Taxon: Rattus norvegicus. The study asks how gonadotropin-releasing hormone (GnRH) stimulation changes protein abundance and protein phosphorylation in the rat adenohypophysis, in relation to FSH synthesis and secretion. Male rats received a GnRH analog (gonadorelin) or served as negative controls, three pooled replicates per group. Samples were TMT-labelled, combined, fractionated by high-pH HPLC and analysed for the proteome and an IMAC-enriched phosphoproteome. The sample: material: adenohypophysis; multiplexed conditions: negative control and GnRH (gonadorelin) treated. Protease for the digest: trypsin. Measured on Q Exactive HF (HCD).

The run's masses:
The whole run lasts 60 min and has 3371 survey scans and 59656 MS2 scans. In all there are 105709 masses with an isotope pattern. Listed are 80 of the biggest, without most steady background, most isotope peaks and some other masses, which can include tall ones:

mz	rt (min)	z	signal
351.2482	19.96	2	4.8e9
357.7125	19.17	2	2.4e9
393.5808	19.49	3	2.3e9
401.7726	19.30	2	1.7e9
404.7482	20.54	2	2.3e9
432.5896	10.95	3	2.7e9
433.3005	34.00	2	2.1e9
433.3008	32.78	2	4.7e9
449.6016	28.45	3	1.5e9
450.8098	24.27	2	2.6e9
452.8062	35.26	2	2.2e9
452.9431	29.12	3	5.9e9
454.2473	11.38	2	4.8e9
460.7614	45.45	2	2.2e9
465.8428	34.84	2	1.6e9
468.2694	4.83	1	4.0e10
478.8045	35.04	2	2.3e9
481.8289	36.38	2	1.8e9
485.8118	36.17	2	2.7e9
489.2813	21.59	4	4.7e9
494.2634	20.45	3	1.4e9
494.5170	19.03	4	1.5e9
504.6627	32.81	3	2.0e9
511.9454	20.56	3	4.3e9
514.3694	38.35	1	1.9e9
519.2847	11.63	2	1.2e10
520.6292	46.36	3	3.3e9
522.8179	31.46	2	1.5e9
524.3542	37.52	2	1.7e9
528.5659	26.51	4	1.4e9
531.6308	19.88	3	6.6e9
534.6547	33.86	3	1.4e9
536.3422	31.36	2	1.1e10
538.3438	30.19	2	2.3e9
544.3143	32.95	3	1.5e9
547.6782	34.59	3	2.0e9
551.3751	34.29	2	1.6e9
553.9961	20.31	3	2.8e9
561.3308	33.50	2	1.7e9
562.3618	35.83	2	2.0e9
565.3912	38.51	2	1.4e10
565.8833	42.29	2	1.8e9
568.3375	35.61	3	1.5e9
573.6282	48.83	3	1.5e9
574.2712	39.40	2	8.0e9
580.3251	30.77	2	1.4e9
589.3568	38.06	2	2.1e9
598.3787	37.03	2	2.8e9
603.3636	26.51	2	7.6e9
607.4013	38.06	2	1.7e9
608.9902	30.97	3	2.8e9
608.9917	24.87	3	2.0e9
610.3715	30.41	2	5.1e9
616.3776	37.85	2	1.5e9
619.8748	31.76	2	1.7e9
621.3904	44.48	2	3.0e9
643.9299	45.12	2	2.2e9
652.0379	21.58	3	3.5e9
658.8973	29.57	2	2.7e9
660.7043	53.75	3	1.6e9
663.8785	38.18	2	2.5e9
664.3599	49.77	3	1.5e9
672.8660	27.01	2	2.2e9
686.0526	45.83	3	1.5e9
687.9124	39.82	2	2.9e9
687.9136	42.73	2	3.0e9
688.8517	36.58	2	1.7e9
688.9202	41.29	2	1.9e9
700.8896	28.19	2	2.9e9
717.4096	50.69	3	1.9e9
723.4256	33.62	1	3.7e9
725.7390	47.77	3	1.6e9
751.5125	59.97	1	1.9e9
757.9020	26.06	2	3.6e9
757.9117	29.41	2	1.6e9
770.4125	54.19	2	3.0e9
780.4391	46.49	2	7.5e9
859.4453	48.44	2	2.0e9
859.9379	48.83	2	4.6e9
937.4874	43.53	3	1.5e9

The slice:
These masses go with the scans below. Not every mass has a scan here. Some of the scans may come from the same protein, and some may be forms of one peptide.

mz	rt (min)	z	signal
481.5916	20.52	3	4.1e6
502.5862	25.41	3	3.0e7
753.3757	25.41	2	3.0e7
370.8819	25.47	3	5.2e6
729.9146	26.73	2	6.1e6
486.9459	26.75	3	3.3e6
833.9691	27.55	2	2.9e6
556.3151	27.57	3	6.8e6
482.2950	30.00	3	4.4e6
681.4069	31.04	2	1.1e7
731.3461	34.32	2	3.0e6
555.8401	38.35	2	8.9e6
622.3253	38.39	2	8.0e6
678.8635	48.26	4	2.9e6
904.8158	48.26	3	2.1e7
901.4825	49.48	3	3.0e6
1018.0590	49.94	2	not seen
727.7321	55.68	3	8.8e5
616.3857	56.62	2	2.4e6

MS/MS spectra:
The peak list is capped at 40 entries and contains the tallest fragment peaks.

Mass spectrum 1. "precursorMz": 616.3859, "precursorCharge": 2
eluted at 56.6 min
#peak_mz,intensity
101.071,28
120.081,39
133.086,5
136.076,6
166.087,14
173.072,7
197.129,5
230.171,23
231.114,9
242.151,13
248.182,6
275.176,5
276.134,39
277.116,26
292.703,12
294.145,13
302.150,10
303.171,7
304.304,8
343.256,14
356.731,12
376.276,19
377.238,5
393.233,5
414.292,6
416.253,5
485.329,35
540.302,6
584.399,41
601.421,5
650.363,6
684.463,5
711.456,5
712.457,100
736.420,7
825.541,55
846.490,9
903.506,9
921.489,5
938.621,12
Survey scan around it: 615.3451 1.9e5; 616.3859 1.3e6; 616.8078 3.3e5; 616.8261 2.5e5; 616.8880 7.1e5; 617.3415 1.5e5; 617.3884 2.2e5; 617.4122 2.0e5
Rank 1: (+229.16)-LAAVQLLQF (confident)
From: Testis expressed gene 10 (Predicted) (Tex10, A6KJF4)
Marked peaks: 166.087: y1; 294.145: y2; 343.256: b1; 414.292: b2; 485.329: b3; 584.399: b4; 712.457: b5; 825.541: b6; 938.621: b7; 276.134: y2-H2O; 277.116: y2-NH3; 684.463: a5; 242.151: int(QL); 101.071: imm Q; 120.081: imm F; 230.171: intact tag

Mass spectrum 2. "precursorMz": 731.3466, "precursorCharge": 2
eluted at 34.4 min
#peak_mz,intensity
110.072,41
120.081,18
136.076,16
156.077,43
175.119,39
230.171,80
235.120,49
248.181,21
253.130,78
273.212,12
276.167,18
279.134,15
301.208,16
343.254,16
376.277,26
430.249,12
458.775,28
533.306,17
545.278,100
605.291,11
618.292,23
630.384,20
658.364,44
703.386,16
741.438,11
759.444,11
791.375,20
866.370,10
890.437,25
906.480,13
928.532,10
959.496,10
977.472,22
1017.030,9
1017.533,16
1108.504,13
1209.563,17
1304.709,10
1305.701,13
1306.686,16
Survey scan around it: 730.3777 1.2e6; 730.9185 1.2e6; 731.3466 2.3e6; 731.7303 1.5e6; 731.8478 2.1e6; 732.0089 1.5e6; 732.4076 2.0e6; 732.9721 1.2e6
Rank 1: (+229.16)-C(+57.02)QSWVSMTPH (confident)
From: Plasminogen (Plg, Q01177)
Marked peaks: 156.077: y1; 253.130: y2; 605.291: b3; 791.375: b4; 890.437: b5; 977.472: b6; 1108.504: b7; 1209.563: b8; 235.120: y2-H2O; 110.072: imm H; 230.171: intact tag

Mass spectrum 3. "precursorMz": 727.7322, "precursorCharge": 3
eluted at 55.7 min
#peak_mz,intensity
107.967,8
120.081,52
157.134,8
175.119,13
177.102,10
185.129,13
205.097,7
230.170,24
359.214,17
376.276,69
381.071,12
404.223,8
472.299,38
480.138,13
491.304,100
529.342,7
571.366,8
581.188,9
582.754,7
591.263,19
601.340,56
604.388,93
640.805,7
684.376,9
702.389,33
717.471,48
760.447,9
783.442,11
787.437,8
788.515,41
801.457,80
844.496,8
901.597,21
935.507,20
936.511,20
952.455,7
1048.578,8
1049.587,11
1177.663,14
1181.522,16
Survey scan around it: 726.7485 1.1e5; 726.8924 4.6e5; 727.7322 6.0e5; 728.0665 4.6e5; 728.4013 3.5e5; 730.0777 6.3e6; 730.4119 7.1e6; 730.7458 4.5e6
Rank 1: (+229.16)-ELETVC(+47.98)NDVLALLDK(+229.16) (fairly confident)
From: 14-3-3 protein eta (Ywhah, P68511)
Marked peaks: 376.276: y1; 491.304: y2; 604.388: y3; 717.471: y4; 788.515: y5; 901.597: y6; 359.214: b1; 472.299: b2; 601.340: b3; 702.389: b4; 801.457: b5; 952.455: b6; 1181.522: b8; 684.376: b4-H2O; 783.442: b5-H2O; 157.134: int(LA-CO); 185.129: int(LA); 381.071: int(C(+47.98)ND); 480.138: int(VC(+47.98)ND); 230.170: intact tag

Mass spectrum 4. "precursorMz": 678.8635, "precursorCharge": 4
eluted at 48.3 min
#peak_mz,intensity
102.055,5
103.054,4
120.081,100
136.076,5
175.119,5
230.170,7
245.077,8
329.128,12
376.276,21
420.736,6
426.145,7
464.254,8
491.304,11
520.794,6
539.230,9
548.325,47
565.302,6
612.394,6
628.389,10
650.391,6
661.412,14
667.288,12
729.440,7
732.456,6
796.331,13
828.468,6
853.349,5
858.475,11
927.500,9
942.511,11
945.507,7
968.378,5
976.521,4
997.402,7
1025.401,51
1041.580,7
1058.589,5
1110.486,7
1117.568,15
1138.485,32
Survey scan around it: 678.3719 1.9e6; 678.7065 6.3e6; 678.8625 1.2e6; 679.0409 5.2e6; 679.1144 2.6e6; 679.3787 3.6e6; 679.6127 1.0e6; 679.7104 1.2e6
Rank 1: (+229.16)-PATITDNVIPAC(+57.02)LPSPNYVVADR (fairly confident)
From: Plasminogen (Plg, Q01177)
Marked peaks: 175.119: y1; 1117.568: y10; 612.394: b4; 828.468: b6; 942.511: b7; 1041.580: b8; 136.076: imm Y; 230.170: intact tag

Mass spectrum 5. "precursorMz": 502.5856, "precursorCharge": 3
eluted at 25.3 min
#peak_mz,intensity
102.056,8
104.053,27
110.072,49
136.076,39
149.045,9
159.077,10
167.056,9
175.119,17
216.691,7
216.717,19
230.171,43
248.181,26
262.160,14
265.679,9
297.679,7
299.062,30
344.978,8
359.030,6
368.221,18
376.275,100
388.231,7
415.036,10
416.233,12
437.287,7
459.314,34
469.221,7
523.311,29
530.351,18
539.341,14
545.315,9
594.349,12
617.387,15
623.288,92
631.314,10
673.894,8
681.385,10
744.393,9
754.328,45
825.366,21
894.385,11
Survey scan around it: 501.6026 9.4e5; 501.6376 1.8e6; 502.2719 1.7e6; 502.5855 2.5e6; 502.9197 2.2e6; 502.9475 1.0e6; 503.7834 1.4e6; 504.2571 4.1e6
Rank 1: (+229.16)-YDDMASAM(+15.99)K(+229.16) (confident)
From: 14-3-3 protein eta (Ywhah, P68511)
Marked peaks: 376.275: y1; 523.311: y2; 262.160: y2++; 594.349: y3; 297.679: y3++; 681.385: y4; 623.288: b3; 754.328: b4; 825.366: b5; 459.314: y2-CH4SO; 530.351: y3-CH4SO; 265.679: y3-CH4SO++; 617.387: y4-CH4SO; 894.385: b6-H2O; 159.077: int(AS); 104.053: imm M; 136.076: imm Y; 230.171: intact tag

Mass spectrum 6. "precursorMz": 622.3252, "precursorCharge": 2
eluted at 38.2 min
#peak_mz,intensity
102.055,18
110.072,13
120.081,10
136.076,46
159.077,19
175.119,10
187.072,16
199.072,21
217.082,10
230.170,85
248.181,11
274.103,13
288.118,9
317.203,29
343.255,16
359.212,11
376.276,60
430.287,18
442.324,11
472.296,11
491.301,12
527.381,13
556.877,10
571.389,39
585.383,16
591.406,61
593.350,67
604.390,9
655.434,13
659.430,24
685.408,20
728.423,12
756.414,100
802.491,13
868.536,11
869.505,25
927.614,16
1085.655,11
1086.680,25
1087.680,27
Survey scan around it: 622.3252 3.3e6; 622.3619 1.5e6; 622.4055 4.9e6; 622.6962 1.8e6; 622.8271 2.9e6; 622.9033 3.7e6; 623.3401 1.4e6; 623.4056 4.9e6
Rank 1: no reliable match

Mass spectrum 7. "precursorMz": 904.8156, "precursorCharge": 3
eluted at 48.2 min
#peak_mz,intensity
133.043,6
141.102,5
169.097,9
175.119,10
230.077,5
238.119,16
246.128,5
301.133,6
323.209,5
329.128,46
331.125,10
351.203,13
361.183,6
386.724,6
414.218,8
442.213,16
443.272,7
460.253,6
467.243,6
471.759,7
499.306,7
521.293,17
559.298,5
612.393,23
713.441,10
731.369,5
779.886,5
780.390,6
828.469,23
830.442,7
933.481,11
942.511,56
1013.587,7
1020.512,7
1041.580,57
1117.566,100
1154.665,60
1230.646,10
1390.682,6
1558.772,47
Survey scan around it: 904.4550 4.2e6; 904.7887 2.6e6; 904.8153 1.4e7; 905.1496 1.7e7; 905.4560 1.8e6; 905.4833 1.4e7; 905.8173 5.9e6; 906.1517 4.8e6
The same neutral mass as scan 4, at another charge and at about the same time. Recurring here: that scan's b4, b6, b7, b8, y1 and y10.
Rank 1: (+229.16)-PATITDNVIPAC(+57.02)LPSPNYVVADR (confident)
From: Plasminogen (Plg, Q01177)
Marked peaks: 175.119: y1; 361.183: y3; 460.253: y4; 933.481: y8; 467.243: y8++; 1020.512: y9; 1117.566: y10; 1230.646: y11; 1390.682: y12; 731.369: y13++; 1558.772: y14; 779.886: y14++; 499.306: b3; 612.393: b4; 713.441: b5; 828.469: b6; 942.511: b7; 1041.580: b8; 1154.665: b9; 1013.587: a8; 141.102: int(PA-CO); 169.097: int(PA); 230.077: int(DN); 329.128: int(PAC(+57.02)); 331.125: int(TDN); 442.213: int(IPAC(+57.02)); 133.043: imm C(cam); 780.390: y14++ M+1

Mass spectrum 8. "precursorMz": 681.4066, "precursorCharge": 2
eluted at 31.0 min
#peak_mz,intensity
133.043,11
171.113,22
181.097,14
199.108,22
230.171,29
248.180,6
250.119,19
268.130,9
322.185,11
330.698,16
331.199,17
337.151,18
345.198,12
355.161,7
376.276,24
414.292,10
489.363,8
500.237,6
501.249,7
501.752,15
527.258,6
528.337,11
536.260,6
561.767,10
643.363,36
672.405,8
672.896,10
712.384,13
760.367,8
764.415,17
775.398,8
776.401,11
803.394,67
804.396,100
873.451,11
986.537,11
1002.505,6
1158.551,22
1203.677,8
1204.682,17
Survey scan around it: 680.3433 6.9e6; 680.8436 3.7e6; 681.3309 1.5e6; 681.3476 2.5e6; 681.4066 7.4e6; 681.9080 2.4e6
Rank 1: (+229.16)-DATENLIK(+229.16) (fairly confident)
From: Testis expressed gene 10 (Predicted) (Tex10, A6KJF4)
Marked peaks: 376.276: y1; 489.363: y2; 345.198: b1; 760.367: b5; 873.451: b6; 986.537: b7; 672.405: p-H2O++; 672.896: p-NH3++; 230.171: intact tag

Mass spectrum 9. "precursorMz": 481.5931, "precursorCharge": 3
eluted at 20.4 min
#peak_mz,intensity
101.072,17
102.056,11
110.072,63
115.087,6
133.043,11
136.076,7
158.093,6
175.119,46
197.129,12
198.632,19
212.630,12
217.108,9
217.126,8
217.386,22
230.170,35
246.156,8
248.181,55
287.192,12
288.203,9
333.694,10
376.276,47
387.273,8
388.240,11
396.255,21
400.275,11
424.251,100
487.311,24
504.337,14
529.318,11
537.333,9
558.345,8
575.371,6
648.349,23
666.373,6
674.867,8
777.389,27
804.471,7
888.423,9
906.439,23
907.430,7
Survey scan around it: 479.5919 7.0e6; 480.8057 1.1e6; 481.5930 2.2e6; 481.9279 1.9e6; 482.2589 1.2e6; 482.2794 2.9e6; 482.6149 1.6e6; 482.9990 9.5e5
Rank 1: (+229.16)-GHIEEC(+57.02)TVLR (confident)
From: CUGBP, Elav-like family member 6 (Celf6, A0A8I6GE07)
Marked peaks: 175.119: y1; 288.203: y2; 387.273: y3; 648.349: y5; 777.389: y6; 906.439: y7; 287.192: b1; 424.251: b2; 212.630: b2++; 537.333: b3; 666.373: b4; 333.694: b4++; 158.093: y1-NH3; 888.423: y7-H2O; 396.255: a2; 102.056: imm E; 110.072: imm H; 133.043: imm C(cam); 230.170: intact tag

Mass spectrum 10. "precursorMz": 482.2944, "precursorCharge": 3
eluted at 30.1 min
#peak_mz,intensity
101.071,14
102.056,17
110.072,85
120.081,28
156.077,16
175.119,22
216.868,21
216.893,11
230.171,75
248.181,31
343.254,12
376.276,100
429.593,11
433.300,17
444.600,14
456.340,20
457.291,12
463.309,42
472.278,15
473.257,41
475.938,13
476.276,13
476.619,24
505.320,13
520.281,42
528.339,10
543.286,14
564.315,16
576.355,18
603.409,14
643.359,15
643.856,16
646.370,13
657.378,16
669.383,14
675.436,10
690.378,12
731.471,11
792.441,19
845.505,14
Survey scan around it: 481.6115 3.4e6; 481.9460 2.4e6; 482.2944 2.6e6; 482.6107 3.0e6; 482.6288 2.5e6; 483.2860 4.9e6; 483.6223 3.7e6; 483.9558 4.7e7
Rank 1: (+229.16)-LIFQNHSK(+229.16) (confident)
From: SP100 nuclear antigen (Sp100, A0A8I6GKN6)
Marked peaks: 376.276: y1; 463.309: y2; 343.254: b1; 456.340: b2; 603.409: b3; 731.471: b4; 845.505: b5; 476.619: p-NH3+++; 101.071: imm Q; 110.072: imm H; 120.081: imm F; 230.171: intact tag

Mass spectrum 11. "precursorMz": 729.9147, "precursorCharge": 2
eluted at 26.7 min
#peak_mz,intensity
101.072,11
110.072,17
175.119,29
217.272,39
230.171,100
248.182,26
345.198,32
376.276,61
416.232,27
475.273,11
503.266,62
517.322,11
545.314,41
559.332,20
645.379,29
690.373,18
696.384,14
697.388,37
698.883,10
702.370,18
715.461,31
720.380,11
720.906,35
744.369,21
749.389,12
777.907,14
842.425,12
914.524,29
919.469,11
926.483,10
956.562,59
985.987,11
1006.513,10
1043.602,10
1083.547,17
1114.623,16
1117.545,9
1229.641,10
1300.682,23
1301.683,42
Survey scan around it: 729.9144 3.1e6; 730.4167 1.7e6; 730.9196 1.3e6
Rank 1: (+229.16)-DASPGSPLEK(+229.16) (confident)
From: Hydroxymethylglutaryl-CoA synthase, mitochondrial (Hmgcs2, P22791)
Marked peaks: 376.276: y1; 715.461: y4; 956.562: y7; 1043.602: y8; 1114.623: y9; 345.198: b1; 416.232: b2; 503.266: b3; 744.369: b6; 1083.547: b9; 475.273: a3; 720.906: p-H2O++; 230.171: intact tag

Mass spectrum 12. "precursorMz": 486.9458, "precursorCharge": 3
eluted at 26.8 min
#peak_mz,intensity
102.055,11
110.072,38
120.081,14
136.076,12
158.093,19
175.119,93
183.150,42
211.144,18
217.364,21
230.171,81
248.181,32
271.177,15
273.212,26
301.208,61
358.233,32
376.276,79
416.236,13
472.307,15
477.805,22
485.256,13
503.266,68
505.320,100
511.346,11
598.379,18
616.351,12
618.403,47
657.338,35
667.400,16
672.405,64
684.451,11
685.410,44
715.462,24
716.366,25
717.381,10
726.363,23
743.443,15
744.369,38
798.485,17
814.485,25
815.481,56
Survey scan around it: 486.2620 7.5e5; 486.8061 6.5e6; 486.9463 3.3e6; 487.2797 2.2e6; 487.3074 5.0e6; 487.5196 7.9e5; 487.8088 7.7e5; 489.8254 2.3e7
The same neutral mass as scan 11, at another charge and at about the same time. The peaks in common include that scan's b2, b3, b6, y1 and y4.
Rank 1: (+229.16)-DASPGSPLEK(+229.16) (confident)
From: Hydroxymethylglutaryl-CoA synthase, mitochondrial (Hmgcs2, P22791)
Marked peaks: 376.276: y1; 505.320: y2; 618.403: y3; 715.462: y4; 358.233: y4++; 416.236: b2; 503.266: b3; 657.338: b5; 744.369: b6; 485.256: b3-H2O; 726.363: b6-H2O; 102.055: imm E; 230.171: intact tag

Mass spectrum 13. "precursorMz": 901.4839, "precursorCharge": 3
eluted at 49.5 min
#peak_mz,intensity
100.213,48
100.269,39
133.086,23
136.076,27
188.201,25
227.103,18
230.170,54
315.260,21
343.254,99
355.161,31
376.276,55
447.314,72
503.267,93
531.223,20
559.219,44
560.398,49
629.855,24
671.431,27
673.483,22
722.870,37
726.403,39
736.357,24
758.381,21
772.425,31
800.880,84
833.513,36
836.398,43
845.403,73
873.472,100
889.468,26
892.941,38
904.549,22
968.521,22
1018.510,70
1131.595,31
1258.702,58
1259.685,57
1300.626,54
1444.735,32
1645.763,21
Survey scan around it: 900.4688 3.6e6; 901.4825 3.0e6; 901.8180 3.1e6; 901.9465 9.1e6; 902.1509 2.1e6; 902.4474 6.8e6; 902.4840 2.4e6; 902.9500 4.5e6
Rank 1: (+229.16)-SVFYYEIQNAPEQAC(+57.02)LLAK(+229.16) (confident)
From: 14-3-3 protein eta (Ywhah, P68511)
Marked peaks: 376.276: y1; 447.314: y2; 560.398: y3; 673.483: y4; 833.513: y5; 904.549: y6; 1258.702: y9; 629.855: y9++; 726.403: b4; 889.468: b5; 1018.510: b6; 1131.595: b7; 1444.735: b10; 355.161: int(PEQ); 136.076: imm Y; 230.170: intact tag

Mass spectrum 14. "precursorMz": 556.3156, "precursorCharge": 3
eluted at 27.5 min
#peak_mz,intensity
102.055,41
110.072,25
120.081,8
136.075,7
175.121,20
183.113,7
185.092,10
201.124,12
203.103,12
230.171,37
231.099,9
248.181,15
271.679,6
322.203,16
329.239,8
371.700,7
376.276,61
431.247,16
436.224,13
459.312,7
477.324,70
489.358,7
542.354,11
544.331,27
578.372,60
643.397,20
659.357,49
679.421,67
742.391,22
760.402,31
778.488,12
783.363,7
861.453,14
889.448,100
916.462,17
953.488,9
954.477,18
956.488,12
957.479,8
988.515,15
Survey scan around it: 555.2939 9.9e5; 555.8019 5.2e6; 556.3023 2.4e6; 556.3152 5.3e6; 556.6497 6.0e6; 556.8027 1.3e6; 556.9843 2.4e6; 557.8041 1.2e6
Rank 1: (+229.16)-SNLDTEVTTTK(+229.16) (confident)
From: Dual E2 ubiquitin-conjugating enzyme/E3 ubiquitin-protein ligase BIRC6 (Birc6, A0A0G2JZ53)
Marked peaks: 376.276: y1; 477.324: y2; 578.372: y3; 679.421: y4; 778.488: y5; 431.247: b2; 544.331: b3; 659.357: b4; 760.402: b5; 889.448: b6; 988.515: b7; 459.312: y2-H2O; 742.391: b5-H2O; 861.453: a6; 183.113: int(VT-H2O); 185.092: int(TT-H2O); 201.124: int(VT); 203.103: int(TT); 231.099: int(TE); 102.055: imm E; 230.171: intact tag

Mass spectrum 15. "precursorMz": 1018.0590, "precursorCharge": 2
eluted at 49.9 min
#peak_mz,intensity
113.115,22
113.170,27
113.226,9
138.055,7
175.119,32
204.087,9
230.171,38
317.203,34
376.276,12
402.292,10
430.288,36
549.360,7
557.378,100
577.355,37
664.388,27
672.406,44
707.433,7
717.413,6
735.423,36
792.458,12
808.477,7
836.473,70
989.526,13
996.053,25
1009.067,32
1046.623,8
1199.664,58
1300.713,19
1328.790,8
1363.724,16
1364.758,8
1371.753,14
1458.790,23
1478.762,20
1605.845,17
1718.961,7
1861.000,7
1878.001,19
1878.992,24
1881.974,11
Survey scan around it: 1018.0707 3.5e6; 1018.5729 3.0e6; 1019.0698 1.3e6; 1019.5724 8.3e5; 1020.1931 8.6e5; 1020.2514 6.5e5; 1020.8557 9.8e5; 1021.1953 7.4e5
Rank 1: (+229.16)-SLFSATPLTTDDGVLLR (fairly confident)
From: Dual E2 ubiquitin-conjugating enzyme/E3 ubiquitin-protein ligase BIRC6 (Birc6, A0A0G2JZ53)
Marked peaks: 175.119: y1; 557.378: y5; 672.406: y6; 989.526: y9; 1199.664: y11; 1300.713: y12; 1371.753: y13; 1458.790: y14; 1605.845: y15; 317.203: b1; 430.288: b2; 577.355: b3; 664.388: b4; 735.423: b5; 836.473: b6; 1363.724: b11; 1478.762: b12; 1861.000: b16; 717.413: b5-H2O; 402.292: a2; 549.360: a3; 707.433: a5; 808.477: a6; 1009.067: p-H2O++; 230.171: intact tag

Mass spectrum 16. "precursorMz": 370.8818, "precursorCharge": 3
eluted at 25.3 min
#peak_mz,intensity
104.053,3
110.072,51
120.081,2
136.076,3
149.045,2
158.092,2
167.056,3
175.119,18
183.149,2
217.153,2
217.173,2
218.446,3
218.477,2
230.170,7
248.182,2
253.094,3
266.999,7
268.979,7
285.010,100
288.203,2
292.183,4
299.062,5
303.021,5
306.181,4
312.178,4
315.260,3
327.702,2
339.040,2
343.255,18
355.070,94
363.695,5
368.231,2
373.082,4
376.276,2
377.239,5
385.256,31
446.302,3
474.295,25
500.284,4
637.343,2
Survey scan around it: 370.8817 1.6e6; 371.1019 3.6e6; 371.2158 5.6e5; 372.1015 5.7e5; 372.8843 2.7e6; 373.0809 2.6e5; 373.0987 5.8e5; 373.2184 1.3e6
Rank 1: (+229.16)-LMHDPLR (confident)
From: Dual E2 ubiquitin-conjugating enzyme/E3 ubiquitin-protein ligase BIRC6 (Birc6, A0A0G2JZ53)
Marked peaks: 175.119: y1; 288.203: y2; 385.256: y3; 500.284: y4; 637.343: y5; 343.255: b1; 474.295: b2; 306.181: b3++; 363.695: b4++; 158.092: y1-NH3; 368.231: y3-NH3; 315.260: a1; 446.302: a2; 104.053: imm M; 110.072: imm H; 230.170: intact tag

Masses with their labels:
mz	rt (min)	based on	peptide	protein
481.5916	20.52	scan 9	(+229.16)-GHIEEC(+57.02)TVLR	Celf6
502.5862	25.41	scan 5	(+229.16)-YDDMASAM(+15.99)K(+229.16)	Ywhah
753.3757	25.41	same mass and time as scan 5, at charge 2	(+229.16)-YDDMASAM(+15.99)K(+229.16)	Ywhah
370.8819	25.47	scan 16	(+229.16)-LMHDPLR	Birc6
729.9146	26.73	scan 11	(+229.16)-DASPGSPLEK(+229.16)	Hmgcs2
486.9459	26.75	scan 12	(+229.16)-DASPGSPLEK(+229.16)	Hmgcs2
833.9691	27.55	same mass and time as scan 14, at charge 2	(+229.16)-SNLDTEVTTTK(+229.16)	Birc6
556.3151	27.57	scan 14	(+229.16)-SNLDTEVTTTK(+229.16)	Birc6
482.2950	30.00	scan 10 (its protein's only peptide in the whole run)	(+229.16)-LIFQNHSK(+229.16)	Sp100 (rests on one peptide)
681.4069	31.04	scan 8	(+229.16)-DATENLIK(+229.16)	Tex10
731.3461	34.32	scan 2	(+229.16)-C(+57.02)QSWVSMTPH	Plg
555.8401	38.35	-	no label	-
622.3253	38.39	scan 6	no label	-
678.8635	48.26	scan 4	(+229.16)-PATITDNVIPAC(+57.02)LPSPNYVVADR	Plg
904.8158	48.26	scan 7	(+229.16)-PATITDNVIPAC(+57.02)LPSPNYVVADR	Plg
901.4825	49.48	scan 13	(+229.16)-SVFYYEIQNAPEQAC(+57.02)LLAK(+229.16)	Ywhah
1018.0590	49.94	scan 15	(+229.16)-SLFSATPLTTDDGVLLR	Birc6
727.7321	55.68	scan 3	(+229.16)-ELETVC(+47.98)NDVLALLDK(+229.16)	Ywhah
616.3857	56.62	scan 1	(+229.16)-LAAVQLLQF	Tex10

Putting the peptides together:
- Scans 1 and 8: 2 peptides of Testis expressed gene 10 (Predicted) (Tex10, A6KJF4). These scans cover residues 116-124 and 497-504 of its 929 residues.
- Scans 2, 4 and 7: 2 peptides of Plasminogen (Plg, Q01177). These scans cover residues 397-406 and 676-698 of its 812 residues.
- Scans 3, 5 and 13: 3 peptides of 14-3-3 protein eta (Ywhah, P68511). These scans cover residues 20-28, 92-106 and 180-198 of its 246 residues.
- Scans 14, 15 and 16: 3 peptides of Dual E2 ubiquitin-conjugating enzyme/E3 ubiquitin-protein ligase BIRC6 (Birc6, A0A0G2JZ53). These scans cover residues 1974-1980, 2391-2401 and 4310-4326 of its 4949 residues.